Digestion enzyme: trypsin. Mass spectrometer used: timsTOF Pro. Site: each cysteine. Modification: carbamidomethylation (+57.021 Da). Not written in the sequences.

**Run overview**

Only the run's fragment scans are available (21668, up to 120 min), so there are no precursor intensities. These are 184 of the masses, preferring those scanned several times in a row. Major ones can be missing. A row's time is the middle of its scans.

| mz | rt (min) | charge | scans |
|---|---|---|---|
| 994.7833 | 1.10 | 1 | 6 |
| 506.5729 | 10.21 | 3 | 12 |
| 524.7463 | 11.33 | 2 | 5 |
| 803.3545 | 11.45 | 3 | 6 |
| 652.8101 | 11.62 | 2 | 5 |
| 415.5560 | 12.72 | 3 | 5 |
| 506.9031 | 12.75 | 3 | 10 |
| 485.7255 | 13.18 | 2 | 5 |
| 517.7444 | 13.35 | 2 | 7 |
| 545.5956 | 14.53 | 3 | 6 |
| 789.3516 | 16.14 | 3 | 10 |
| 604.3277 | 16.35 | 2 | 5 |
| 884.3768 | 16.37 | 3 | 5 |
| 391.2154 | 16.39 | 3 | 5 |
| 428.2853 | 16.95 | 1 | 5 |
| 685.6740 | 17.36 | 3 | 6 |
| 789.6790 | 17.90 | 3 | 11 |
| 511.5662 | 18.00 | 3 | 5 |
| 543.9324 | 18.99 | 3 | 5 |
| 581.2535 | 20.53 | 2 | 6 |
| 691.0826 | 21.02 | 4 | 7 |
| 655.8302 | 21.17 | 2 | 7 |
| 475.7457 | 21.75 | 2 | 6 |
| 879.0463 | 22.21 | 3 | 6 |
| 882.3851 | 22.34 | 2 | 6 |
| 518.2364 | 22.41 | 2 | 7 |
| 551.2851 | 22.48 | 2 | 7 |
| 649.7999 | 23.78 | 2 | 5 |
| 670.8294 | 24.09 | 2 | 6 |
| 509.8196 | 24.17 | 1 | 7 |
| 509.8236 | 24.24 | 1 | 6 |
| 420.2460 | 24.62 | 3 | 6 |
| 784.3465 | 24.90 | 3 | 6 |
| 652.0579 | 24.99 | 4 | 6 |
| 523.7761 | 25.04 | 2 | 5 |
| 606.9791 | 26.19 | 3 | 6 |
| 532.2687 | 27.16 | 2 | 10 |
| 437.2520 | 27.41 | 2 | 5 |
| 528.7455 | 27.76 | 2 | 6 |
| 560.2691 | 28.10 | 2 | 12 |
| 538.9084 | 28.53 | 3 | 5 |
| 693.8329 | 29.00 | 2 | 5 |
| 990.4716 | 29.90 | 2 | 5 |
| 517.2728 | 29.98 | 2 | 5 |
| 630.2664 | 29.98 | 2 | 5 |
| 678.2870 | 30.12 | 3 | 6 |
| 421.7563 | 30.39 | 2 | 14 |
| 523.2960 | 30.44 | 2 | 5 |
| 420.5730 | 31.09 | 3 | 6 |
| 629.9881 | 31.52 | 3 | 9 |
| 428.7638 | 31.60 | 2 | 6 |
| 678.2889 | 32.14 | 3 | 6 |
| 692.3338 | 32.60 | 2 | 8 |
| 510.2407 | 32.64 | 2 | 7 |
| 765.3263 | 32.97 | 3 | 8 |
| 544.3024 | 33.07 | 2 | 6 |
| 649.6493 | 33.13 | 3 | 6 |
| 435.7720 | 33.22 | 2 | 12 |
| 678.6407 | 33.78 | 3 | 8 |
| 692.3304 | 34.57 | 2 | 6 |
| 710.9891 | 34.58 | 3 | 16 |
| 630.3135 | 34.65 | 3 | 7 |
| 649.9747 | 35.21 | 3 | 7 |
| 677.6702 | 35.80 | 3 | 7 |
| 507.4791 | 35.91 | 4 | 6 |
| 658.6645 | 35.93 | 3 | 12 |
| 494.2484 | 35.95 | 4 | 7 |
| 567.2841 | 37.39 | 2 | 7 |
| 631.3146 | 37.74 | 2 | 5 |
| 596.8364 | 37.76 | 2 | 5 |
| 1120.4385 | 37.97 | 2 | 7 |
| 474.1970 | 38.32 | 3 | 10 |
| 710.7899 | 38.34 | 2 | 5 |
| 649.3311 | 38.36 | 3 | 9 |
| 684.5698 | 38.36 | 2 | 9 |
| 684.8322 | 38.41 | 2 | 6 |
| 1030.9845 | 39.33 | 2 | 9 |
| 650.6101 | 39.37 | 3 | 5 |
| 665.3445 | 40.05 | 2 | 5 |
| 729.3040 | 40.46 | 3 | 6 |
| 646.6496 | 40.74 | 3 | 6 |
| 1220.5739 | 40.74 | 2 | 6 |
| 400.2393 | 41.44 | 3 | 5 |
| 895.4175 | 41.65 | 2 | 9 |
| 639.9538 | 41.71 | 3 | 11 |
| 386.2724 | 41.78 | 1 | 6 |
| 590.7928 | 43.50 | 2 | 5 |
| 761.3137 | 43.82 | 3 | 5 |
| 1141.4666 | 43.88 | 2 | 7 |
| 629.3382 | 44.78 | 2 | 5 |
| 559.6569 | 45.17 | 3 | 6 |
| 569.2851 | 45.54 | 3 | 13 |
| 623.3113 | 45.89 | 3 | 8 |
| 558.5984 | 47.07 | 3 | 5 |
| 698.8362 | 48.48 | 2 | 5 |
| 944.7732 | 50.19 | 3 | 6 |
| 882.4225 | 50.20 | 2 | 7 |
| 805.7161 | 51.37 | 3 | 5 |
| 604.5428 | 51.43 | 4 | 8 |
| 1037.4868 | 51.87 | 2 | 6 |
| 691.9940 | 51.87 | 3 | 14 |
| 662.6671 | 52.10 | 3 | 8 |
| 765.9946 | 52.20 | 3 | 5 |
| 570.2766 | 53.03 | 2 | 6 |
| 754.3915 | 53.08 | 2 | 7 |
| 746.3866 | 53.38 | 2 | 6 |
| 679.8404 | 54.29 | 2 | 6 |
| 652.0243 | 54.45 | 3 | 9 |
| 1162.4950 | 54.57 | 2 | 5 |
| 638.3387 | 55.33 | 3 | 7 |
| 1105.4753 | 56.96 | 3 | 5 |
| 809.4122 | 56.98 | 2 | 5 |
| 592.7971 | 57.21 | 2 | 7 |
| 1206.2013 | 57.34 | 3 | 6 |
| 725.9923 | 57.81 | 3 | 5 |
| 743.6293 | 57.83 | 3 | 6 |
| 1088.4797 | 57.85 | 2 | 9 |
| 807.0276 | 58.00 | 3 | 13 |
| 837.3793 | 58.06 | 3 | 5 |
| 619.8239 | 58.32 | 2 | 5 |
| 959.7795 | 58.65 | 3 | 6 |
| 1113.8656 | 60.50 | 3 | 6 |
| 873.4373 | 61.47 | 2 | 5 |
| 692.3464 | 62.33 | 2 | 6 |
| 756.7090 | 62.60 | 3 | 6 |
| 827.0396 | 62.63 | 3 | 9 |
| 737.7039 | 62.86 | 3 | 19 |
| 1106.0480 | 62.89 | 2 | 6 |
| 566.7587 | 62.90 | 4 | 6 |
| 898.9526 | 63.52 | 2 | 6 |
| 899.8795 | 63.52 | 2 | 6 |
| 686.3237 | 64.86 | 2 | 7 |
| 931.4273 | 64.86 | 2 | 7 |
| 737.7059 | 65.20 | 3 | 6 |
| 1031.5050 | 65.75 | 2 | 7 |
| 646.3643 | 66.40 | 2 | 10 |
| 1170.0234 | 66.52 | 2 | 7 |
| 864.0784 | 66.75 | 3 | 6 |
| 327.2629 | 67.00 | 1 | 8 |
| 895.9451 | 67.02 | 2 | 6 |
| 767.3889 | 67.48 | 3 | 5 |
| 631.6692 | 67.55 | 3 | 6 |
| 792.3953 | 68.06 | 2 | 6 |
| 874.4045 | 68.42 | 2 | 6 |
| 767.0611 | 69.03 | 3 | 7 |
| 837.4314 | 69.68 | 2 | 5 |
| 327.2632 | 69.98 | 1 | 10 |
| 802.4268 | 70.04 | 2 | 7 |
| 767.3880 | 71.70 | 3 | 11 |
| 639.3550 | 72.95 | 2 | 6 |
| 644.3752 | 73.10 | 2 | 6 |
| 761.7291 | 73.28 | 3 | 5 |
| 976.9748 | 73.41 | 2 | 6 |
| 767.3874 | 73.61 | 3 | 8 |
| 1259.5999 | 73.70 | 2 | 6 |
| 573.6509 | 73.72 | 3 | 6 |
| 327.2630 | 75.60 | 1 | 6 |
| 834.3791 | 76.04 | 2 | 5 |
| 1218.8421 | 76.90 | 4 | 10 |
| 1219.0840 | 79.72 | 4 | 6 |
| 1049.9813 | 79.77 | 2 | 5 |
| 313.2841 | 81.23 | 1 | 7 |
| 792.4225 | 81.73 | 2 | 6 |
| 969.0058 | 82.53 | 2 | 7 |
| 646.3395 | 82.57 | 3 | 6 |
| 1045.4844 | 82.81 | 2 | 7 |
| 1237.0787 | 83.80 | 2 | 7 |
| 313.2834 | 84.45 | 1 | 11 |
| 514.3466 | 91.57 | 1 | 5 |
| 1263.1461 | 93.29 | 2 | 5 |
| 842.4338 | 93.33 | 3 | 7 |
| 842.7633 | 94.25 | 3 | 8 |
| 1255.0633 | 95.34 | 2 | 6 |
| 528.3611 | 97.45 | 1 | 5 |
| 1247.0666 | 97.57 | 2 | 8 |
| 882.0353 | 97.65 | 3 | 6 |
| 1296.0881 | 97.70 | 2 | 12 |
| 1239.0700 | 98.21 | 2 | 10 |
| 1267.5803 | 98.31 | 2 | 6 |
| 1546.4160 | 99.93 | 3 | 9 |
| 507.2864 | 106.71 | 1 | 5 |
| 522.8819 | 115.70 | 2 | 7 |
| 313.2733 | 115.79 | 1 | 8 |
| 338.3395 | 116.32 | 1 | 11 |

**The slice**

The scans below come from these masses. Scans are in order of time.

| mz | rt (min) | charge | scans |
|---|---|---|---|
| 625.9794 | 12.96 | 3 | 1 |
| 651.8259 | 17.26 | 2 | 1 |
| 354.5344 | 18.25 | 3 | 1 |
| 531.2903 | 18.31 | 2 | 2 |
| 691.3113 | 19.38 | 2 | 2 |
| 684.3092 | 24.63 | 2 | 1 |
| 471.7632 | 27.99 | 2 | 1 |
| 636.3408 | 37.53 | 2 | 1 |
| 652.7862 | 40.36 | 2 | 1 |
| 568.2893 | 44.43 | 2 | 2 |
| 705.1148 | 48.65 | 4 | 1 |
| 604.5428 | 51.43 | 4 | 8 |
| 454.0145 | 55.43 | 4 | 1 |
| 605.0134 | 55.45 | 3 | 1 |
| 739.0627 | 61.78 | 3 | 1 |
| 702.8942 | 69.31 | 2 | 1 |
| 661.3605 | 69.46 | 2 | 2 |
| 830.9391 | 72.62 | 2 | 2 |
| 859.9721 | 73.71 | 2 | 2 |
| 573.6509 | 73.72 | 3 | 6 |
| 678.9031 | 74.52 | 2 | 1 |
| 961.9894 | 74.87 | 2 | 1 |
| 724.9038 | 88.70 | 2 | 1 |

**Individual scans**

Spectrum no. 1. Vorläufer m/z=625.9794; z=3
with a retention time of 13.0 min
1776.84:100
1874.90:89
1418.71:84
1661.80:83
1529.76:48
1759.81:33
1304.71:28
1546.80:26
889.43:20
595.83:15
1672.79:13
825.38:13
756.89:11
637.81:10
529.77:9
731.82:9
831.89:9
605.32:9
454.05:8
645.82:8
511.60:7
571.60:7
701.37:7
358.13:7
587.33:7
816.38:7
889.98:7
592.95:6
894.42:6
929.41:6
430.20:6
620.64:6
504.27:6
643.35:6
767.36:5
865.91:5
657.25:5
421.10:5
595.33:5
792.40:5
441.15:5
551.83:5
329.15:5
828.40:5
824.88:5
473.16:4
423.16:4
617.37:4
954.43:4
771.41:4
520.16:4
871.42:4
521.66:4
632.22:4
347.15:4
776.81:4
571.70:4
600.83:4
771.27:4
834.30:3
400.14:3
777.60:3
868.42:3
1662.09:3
Top candidate: VDDQDNSLDRTQSRVK
Assignment confidence: 90%
What each peak is:
mz,ion
358.13,int. QDN
441.15,b4-NH3
551.83,y9++
592.95,y15+++
595.33,y10++
617.37,y5
643.35,y11-H2O++
701.37,y12-NH3++
1418.71,y12
1529.76,y13-NH3
1546.80,y13
1661.80,y14
1759.81,y15-NH3
1776.84,y15

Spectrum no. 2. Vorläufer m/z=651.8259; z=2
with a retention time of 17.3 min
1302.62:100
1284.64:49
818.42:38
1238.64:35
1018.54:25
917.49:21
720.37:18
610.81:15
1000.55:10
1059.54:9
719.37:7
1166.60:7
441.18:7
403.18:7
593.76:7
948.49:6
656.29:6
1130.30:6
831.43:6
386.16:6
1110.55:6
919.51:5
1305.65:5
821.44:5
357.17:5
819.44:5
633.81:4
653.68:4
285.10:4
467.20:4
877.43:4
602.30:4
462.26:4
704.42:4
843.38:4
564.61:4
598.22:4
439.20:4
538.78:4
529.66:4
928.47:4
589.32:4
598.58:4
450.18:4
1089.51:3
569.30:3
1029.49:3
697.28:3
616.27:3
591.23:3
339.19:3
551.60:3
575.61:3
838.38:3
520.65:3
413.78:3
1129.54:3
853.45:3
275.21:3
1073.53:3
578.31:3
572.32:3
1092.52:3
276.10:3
Top candidate: M(ox)HTVVEQVTSR
Assignment confidence: 99%
What each peak is:
mz,ion
285.10,b2
357.17,b6++
386.16,b3
462.26,y4
467.20,b4-H2O
569.30,y10-H2O++
572.32,y5-H2O
578.31,y10++
719.37,y6
818.42,y7
917.49,y8
1000.55,y9-H2O
1018.54,y9
1302.62,p

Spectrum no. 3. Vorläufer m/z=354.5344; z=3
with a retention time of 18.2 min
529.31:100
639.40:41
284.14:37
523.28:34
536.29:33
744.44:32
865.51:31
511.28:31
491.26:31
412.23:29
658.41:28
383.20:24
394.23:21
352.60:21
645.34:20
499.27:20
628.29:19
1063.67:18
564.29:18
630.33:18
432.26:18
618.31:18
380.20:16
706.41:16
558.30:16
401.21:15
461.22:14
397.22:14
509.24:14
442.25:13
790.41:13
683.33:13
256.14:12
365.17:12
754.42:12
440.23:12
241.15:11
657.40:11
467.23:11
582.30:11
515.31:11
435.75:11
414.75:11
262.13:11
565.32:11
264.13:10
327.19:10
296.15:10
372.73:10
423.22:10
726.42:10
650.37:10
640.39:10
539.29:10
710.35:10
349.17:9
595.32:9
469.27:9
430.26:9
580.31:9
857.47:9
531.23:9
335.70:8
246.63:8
Top candidate: GLM(ox)SKPWVK
Assignment confidence: 85%
What each peak is:
mz,ion
372.73,y6++
432.26,y3
529.31,y4
630.33,b6
640.39,y5-NH3
657.40,y5
726.42,y6-H2O
744.44,y6

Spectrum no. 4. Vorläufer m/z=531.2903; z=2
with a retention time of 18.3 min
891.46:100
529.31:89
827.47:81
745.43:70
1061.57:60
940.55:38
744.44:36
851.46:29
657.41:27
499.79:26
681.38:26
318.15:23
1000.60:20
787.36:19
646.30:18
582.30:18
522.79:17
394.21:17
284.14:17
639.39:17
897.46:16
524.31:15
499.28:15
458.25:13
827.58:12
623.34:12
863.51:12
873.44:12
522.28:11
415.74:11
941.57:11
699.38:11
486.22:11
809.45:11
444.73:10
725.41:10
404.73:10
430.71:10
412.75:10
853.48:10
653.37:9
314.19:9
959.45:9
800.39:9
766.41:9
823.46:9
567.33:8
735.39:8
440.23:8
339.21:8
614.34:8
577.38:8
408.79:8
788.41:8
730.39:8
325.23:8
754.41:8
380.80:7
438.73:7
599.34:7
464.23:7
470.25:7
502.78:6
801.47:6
Same neutral mass as scan 3, in a different charge state and at about the same time. The peaks in common include scan 3's y4, y5 and y6.
Top candidate: GLM(ox)SKPWVK
Assignment confidence: 99%
What each peak is:
mz,ion
318.15,b3
502.78,y8++
522.28,p-H2O++
522.79,p-NH3++
529.31,y4
657.41,y5
744.44,y6
827.47,y7-CH4SO
891.46,y7
897.46,b8-H2O
1061.57,p

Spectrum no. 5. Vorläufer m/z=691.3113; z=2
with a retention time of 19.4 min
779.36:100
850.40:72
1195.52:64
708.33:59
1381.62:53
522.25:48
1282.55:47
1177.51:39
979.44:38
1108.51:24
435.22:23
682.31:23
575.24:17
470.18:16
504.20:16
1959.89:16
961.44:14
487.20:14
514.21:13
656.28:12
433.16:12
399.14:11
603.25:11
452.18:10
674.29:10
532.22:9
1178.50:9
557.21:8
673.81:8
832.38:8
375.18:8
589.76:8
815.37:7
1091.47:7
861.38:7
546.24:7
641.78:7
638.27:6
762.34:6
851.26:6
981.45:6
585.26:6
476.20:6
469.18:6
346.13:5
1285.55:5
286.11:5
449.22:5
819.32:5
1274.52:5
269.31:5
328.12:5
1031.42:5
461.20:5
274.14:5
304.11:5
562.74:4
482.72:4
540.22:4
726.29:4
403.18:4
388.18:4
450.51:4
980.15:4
Top candidate: VSSEEAAWSSNSK
Assignment confidence: 99%
What each peak is:
mz,ion
274.14,b3
304.11,int. SSE
375.18,a4
403.18,b4
435.22,y4
514.21,b5-H2O
522.25,y5
532.22,b5
546.24,y10-NH3++
585.26,b6-H2O
589.76,y11-NH3++
641.78,y12++
656.28,b7-H2O
674.29,b7
682.31,p-H2O++
708.33,y6
762.34,y7-NH3
779.36,y7
832.38,y8-H2O
850.40,y8
961.44,y9-H2O
979.44,y9
1091.47,y10-NH3
1108.51,y10
1177.51,y11-H2O
1178.50,y11-NH3
1195.52,y11
1282.55,y12
1381.62,p

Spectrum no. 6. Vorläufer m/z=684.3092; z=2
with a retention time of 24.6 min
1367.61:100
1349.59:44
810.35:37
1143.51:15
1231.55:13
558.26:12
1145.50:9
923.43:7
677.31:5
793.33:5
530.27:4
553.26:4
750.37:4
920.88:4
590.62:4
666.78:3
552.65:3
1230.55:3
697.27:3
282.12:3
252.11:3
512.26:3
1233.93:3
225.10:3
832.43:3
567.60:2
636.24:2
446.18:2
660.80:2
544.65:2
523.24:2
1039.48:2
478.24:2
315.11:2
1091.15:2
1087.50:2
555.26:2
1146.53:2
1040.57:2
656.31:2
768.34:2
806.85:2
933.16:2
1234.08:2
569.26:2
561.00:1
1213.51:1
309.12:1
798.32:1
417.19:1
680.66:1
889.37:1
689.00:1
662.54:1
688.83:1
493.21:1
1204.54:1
Top candidate: HSGYLPCGTGYR
Assignment confidence: 90%
What each peak is:
mz,ion
282.12,b3
315.11,int. PCG
478.24,y4-H2O
530.27,a5
553.26,y5
558.26,b5
636.24,int. PCGTGY
793.33,y7-NH3
810.35,y7
923.43,y8
1143.51,y10
1213.51,y11-NH3
1230.55,y11
1367.61,p

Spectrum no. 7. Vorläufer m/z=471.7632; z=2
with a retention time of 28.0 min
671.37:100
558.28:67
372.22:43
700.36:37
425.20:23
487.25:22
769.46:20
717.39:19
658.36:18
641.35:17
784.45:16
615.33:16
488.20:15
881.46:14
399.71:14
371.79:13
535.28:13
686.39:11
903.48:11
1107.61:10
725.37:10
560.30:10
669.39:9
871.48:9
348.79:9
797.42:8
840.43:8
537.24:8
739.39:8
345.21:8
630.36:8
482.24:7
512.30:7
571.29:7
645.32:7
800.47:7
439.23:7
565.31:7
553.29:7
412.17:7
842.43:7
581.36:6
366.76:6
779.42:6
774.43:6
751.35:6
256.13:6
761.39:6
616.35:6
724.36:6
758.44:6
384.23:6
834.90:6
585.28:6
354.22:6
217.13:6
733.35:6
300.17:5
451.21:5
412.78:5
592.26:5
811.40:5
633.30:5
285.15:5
Top candidate: ASILADPAGK
Assignment confidence: 99%
What each peak is:
mz,ion
372.22,y4
487.25,y5
553.29,b6-H2O
558.28,y6
671.37,y7
739.39,b8
784.45,y8
871.48,y9

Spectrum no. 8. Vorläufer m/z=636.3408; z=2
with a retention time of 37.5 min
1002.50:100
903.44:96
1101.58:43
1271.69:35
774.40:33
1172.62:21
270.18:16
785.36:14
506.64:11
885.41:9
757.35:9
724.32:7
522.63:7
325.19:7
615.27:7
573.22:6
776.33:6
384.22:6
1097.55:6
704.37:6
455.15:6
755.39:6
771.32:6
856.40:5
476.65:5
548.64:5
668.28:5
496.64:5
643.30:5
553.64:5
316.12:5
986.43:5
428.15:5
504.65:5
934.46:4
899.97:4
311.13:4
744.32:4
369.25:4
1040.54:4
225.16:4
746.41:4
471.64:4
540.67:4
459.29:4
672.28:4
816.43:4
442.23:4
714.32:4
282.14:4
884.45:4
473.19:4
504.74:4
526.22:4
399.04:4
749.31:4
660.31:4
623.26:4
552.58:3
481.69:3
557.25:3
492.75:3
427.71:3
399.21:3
Top candidate: unknown

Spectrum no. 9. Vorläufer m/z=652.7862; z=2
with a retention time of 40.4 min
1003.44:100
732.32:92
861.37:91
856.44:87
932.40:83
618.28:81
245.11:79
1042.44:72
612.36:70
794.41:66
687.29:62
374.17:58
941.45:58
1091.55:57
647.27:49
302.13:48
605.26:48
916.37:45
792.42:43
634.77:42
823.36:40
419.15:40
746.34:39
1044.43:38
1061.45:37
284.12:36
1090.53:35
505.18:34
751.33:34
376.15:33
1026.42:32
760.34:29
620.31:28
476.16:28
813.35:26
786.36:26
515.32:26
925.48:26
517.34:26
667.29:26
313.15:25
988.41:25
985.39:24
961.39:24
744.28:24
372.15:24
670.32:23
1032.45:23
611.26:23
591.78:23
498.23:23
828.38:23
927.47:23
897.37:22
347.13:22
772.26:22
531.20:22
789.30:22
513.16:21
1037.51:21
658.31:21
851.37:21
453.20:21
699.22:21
Top candidate: M(ox)EVELNEAAGPE
Assignment confidence: 99%
What each peak is:
mz,ion
245.11,y2
284.12,y3-H2O
376.15,b3
618.28,b5
687.29,y7
732.32,b6
861.37,b7
932.40,b8
1003.44,b9
1042.44,b10-H2O

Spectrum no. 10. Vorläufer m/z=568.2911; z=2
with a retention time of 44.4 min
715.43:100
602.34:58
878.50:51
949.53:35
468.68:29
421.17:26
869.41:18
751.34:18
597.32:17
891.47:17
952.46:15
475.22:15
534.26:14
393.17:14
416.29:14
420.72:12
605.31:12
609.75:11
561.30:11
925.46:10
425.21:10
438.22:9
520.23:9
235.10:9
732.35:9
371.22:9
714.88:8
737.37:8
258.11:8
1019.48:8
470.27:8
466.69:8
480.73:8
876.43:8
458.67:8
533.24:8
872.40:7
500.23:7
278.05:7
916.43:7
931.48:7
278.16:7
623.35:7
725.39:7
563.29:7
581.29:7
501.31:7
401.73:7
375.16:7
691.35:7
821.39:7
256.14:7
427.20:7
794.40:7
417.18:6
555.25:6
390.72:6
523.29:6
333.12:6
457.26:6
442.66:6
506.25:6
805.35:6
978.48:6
Top candidate: ADAYIADVVAK
Assignment confidence: 90%
What each peak is:
mz,ion
258.11,b3
393.17,a4
416.29,y4
421.17,b4
534.26,b5
602.34,y6
715.43,y7
878.50,y8
949.53,y9

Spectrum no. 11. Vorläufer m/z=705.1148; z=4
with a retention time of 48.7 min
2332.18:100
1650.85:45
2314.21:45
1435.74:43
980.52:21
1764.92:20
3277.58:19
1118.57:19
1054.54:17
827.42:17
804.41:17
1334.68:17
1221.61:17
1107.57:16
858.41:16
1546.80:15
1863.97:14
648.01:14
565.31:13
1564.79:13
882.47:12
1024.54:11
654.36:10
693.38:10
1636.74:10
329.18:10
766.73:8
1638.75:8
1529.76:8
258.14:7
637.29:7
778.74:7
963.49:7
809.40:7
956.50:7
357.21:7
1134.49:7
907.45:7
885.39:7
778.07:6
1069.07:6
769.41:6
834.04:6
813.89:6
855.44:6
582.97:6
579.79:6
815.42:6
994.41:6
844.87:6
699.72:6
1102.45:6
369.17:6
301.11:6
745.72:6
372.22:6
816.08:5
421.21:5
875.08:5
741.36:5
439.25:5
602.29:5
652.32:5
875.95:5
Top candidate: SVAVEPTSSPVISQTINGEEVKPSPHK
Assignment confidence: 90%
What each peak is:
mz,ion
258.14,b3
357.21,b4
565.31,y5
745.72,y21+++
778.07,y22+++
858.41,b9
882.47,y16++
980.52,y18++
1054.54,b11
1107.57,y10
1118.57,b22-NH3++
1221.61,y11
1334.68,y12
1435.74,y13
1546.80,y14-NH3
1650.85,y15
2314.21,y22-H2O
2332.18,y22

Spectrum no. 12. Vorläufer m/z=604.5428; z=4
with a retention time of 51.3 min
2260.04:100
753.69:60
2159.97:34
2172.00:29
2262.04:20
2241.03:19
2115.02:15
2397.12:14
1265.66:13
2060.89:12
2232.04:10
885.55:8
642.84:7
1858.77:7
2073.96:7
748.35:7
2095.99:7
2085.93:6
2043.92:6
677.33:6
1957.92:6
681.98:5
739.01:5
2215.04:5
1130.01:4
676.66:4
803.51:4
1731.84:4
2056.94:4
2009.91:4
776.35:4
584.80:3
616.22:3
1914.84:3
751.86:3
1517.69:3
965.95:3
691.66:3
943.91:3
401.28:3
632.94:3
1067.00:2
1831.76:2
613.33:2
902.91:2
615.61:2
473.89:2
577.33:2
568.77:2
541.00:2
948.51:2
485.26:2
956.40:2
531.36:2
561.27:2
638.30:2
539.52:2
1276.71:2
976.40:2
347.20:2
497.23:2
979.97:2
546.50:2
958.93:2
Top candidate: unknown

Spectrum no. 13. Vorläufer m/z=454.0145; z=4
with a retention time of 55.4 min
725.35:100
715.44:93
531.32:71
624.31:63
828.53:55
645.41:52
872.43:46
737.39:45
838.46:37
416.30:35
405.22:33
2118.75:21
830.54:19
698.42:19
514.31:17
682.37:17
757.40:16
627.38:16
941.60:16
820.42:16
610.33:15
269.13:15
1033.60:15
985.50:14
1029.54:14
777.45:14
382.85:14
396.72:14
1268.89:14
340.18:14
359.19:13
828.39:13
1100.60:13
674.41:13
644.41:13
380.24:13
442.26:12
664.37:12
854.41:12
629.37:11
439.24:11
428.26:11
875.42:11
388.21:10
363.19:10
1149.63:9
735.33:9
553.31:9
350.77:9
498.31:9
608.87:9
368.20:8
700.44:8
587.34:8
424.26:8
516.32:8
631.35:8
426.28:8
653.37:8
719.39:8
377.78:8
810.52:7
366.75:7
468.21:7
Top candidate: FTRPPTGDILAIDRIK
Assignment confidence: 99%
What each peak is:
mz,ion
405.22,b3
416.30,y3
468.21,int. PPTGD
514.31,y4-NH3
531.32,y4
627.38,y5-NH3
644.41,y5
682.37,b6-H2O
698.42,y6-NH3
715.44,y6
757.40,b7
810.52,y7-H2O
828.53,y7
854.41,b8-H2O
872.43,b8
941.60,y8
985.50,b9

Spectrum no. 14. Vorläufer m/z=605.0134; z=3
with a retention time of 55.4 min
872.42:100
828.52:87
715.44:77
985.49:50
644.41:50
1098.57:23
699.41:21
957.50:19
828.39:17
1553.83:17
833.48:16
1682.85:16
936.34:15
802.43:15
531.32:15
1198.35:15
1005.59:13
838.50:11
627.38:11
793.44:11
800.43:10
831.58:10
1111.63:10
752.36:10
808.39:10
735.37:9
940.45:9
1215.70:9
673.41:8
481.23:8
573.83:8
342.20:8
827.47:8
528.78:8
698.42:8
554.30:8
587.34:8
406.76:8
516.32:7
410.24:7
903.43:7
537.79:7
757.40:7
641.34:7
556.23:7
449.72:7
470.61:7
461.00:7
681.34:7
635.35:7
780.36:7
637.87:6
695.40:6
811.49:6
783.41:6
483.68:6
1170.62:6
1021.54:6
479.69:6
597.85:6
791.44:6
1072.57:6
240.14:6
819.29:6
The same neutral mass as scan 13, at another charge and at about the same time. The peaks in common include scan 13's b7, b8, b9, y4, y5, y6 and y7.
Top candidate: FTRPPTGDILAIDRIK
Assignment confidence: 99%
What each peak is:
mz,ion
342.20,int. DIL
531.32,y4
627.38,y5-NH3
644.41,y5
698.42,y6-NH3
715.44,y6
757.40,b7
811.49,y7-NH3
828.52,y7
833.48,y15++
872.42,b8
957.50,a9
985.49,b9
1098.57,b10
1553.83,b14

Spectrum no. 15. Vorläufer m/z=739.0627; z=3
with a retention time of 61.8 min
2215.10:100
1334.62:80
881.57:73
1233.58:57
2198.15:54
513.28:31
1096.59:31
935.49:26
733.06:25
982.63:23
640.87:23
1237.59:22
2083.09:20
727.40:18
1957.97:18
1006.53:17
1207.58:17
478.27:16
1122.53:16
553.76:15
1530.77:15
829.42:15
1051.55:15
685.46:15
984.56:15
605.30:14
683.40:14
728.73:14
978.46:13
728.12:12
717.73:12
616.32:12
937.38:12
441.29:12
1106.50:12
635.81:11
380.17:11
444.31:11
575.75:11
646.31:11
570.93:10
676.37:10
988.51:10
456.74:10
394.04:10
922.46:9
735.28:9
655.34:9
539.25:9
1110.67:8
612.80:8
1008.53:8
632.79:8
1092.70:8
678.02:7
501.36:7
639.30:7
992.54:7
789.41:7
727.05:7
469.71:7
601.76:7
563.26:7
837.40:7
Top candidate: LANQRVM(ox)M(ox)EQTPVGALALLK
Assignment confidence: 90%
What each peak is:
mz,ion
441.29,y9++
444.31,y4
685.46,y7
717.73,p-CH4SO+++
733.06,p-H2O+++
829.42,b7
881.57,y9
982.63,y10
1051.55,y19++
1110.67,y11
1233.58,b10
1334.62,b11

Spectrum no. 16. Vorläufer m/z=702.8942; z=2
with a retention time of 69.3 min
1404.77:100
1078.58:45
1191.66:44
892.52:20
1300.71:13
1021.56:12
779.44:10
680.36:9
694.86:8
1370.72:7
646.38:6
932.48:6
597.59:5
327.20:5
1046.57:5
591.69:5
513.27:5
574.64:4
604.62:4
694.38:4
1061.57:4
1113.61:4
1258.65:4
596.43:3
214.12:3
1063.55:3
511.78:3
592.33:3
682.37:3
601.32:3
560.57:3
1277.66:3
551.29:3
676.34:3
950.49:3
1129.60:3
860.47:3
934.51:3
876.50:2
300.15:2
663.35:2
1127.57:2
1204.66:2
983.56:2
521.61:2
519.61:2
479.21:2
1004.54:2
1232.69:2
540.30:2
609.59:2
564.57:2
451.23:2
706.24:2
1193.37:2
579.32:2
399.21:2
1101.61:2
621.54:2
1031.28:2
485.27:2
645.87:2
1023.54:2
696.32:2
Top candidate: NVIGEIVTRFEK
Assignment confidence: 99%
What each peak is:
mz,ion
214.12,b2
300.15,int. IGE
327.20,b3
485.27,a5
513.27,b5
579.32,y4
645.87,y11++
680.36,y5
694.38,p-NH3++
779.44,y6
892.52,y7
1004.54,y8-NH3
1021.56,y8
1078.58,y9
1191.66,y10
1404.77,p

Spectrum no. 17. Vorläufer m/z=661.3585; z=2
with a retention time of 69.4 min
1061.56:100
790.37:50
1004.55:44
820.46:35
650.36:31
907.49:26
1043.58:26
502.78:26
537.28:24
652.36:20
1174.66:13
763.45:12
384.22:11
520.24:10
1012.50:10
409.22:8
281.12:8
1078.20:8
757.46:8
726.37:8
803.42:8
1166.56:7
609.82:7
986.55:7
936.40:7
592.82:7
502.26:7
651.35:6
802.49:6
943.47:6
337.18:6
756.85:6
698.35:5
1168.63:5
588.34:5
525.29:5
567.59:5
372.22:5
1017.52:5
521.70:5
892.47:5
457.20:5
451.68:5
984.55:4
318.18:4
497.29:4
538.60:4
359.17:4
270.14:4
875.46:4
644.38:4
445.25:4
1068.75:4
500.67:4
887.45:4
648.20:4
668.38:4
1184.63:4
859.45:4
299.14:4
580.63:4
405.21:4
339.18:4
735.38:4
Top candidate: FIGPSGLLQAYR
Assignment confidence: 99%
What each peak is:
mz,ion
318.18,b3
409.22,y3
445.25,y8-H2O++
502.26,b5
502.78,y9++
520.24,y4-NH3
537.28,y4
650.36,y5
652.36,p-H2O++
763.45,y6
803.42,y7-NH3
820.46,y7
907.49,y8
984.55,b10
986.55,y9-H2O
1004.55,y9
1043.58,y10-H2O
1061.56,y10
1174.66,y11

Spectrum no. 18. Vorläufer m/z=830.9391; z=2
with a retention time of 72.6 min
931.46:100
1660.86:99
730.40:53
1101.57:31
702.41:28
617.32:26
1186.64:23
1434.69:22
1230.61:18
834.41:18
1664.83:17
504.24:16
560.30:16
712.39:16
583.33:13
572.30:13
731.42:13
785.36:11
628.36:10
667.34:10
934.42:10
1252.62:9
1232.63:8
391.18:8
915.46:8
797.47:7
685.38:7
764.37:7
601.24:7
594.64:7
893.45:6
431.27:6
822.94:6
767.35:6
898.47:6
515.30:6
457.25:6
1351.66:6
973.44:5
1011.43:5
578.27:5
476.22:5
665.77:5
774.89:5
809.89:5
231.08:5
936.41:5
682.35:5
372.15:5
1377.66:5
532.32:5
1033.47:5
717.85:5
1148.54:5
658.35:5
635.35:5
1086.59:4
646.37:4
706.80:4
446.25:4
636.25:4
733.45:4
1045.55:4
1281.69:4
Top candidate: LIGFEGIPASTEDAIK
Assignment confidence: 90%
What each peak is:
mz,ion
431.27,b4
560.30,b5
601.24,int. PASTED
617.32,b6
702.41,a7
712.39,b7-H2O
717.85,y14++
730.40,b7
834.41,y8
931.46,y9
1086.59,b11
1101.57,y11
1230.61,y12
1377.66,y13
1434.69,y14
1660.86,p

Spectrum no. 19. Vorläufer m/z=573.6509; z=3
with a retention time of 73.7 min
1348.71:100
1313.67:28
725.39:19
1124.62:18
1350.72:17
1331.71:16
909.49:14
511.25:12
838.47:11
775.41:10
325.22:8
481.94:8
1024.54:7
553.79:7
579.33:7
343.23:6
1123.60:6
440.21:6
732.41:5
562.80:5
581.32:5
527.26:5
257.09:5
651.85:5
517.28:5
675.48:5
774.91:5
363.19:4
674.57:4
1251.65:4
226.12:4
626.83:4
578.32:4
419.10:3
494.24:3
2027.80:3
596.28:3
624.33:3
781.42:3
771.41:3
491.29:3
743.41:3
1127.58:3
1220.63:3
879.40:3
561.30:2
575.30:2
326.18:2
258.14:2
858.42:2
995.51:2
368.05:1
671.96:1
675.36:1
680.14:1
Top candidate: GLSIPQVDAIFSSTRK
Assignment confidence: 99%
What each peak is:
mz,ion
258.14,b3
363.19,y6++
440.21,int. PQVD
491.29,y4
511.25,int. PQVDA
553.79,y10-NH3++
561.30,y5-NH3
578.32,y5
725.39,y6
774.91,y14++
838.47,y7
909.49,y8
1024.54,y9
1123.60,y10
1251.65,y11
1331.71,y12-NH3
1348.71,y12

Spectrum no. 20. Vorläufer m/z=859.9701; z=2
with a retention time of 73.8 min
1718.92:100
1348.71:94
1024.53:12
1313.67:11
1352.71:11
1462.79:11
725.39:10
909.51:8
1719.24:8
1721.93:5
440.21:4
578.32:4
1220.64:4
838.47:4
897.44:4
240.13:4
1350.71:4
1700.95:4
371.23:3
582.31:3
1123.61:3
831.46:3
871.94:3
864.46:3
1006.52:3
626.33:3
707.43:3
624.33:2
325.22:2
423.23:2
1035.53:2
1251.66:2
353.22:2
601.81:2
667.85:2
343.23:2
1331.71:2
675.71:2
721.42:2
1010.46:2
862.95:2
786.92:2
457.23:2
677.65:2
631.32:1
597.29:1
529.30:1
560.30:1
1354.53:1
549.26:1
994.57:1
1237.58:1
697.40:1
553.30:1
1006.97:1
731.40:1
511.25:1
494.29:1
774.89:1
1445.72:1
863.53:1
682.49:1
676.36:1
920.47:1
Same neutral mass as scan 19, at another charge and at about the same time. The peaks in common include that scan's y5, y6, y7, y8, y9, y10, y11 and y12.
Top candidate: GLSIPQVDAIFSSTRK
Assignment confidence: 99%
What each peak is:
mz,ion
240.13,b3-H2O
343.23,a4
353.22,b4-H2O
371.23,b4
440.21,int. PQVD
553.30,y10-H2O++
560.30,y5-H2O
578.32,y5
624.33,int. PQVDAI
626.33,y11++
725.39,y6
731.40,y13++
786.92,b15++
831.46,y15++
838.47,y7
864.46,b9-NH3
909.51,y8
1006.52,y9-H2O
1024.53,y9
1123.61,y10
1251.66,y11
1348.71,y12
1718.92,p

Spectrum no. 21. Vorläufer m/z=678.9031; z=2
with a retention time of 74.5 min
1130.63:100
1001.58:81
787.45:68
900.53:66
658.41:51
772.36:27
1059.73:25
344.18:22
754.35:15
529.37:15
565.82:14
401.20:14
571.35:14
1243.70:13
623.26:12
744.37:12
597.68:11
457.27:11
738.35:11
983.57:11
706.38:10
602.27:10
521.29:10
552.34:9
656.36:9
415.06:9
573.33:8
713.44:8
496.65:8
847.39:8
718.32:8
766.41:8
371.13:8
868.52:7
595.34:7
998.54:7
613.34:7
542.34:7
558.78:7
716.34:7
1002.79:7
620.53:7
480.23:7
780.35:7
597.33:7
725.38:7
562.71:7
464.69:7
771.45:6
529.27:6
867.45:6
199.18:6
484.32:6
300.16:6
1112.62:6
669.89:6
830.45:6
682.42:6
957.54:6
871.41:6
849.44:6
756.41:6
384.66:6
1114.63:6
Top candidate: LLETLEEGIVLK
Assignment confidence: 99%
What each peak is:
mz,ion
199.18,a2
457.27,b4
529.37,y5
552.34,b5-H2O
565.82,y10++
613.34,y11-H2O++
658.41,y6
669.89,p-H2O++
787.45,y7
867.45,b8-H2O
900.53,y8
983.57,y9-H2O
998.54,b9
1001.58,y9
1112.62,y10-H2O
1130.63,y10
1243.70,y11

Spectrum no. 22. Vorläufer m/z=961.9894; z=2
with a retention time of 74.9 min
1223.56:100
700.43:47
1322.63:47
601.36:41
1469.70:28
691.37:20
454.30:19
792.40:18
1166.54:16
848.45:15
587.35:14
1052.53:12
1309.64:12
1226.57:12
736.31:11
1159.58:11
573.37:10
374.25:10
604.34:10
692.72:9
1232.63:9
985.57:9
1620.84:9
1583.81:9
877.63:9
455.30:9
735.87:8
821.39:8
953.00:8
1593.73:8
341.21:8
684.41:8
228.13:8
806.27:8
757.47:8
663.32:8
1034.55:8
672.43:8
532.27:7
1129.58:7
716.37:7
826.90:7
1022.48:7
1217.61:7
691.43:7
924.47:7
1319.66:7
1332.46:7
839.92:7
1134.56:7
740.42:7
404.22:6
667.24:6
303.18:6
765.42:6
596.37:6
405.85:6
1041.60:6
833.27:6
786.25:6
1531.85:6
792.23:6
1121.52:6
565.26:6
Top candidate: NIILFVGDGM(ox)GVSTVTAGR
Assignment confidence: 99%
What each peak is:
mz,ion
228.13,b2
303.18,y3
341.21,b3
404.22,y4
454.30,b4
573.37,a5
601.36,b5
604.34,y6
691.37,y7
700.43,b6
740.42,b7-NH3
757.47,b7
839.92,y17-NH3++
848.45,y17++
953.00,p-H2O++
1166.54,y12
1223.56,y13
1232.63,b12
1319.66,b13
1322.63,y14
1469.70,y15
1620.84,b16

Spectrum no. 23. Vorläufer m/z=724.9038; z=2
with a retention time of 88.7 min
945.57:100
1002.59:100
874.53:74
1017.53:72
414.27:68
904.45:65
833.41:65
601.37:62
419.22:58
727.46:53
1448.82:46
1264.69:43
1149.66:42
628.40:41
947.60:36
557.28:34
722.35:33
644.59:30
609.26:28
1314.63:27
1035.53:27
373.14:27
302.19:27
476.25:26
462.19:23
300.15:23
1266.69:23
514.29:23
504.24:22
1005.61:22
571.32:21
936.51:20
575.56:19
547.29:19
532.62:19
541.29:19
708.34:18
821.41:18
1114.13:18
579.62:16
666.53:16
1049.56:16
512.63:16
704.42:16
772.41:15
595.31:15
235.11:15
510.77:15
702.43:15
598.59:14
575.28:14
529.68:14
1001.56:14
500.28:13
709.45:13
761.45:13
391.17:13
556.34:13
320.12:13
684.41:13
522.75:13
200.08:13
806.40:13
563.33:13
Top candidate: LADFGAFVTILPGK
Assignment confidence: 99%
What each peak is:
mz,ion
300.15,b3
320.12,int. DFG
414.27,y4
419.22,int. AFVT
504.24,b5
547.29,a6
557.28,b6-H2O
575.28,b6
628.40,y6
709.45,y7-H2O
722.35,b7
727.46,y7
821.41,b8
874.53,y8
904.45,b9-H2O
945.57,y9
1002.59,y10
1017.53,b10-H2O
1035.53,b10
1149.66,y11
1264.69,y12

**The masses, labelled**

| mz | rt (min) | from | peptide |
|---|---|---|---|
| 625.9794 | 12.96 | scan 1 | VDDQDNSLDRTQSRVK |
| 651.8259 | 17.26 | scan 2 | M(ox)HTVVEQVTSR |
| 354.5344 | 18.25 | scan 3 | GLM(ox)SKPWVK |
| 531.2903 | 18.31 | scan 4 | GLM(ox)SKPWVK |
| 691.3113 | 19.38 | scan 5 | VSSEEAAWSSNSK |
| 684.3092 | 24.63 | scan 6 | HSGYLPCGTGYR |
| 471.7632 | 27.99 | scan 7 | ASILADPAGK |
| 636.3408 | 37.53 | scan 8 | unassigned |
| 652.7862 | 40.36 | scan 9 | M(ox)EVELNEAAGPE |
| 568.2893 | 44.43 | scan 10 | ADAYIADVVAK |
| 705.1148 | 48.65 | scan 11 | SVAVEPTSSPVISQTINGEEVKPSPHK |
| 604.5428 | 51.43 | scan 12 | unassigned |
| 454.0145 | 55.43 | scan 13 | FTRPPTGDILAIDRIK |
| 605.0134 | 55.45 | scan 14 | FTRPPTGDILAIDRIK |
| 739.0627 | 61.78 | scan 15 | LANQRVM(ox)M(ox)EQTPVGALALLK |
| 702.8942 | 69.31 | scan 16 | NVIGEIVTRFEK |
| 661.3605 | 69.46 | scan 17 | FIGPSGLLQAYR |
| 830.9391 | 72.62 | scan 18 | LIGFEGIPASTEDAIK |
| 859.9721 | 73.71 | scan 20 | GLSIPQVDAIFSSTRK |
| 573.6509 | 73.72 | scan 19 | GLSIPQVDAIFSSTRK |
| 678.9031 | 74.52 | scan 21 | LLETLEEGIVLK |
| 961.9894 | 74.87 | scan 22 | NIILFVGDGM(ox)GVSTVTAGR |
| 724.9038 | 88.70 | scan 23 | LADFGAFVTILPGK |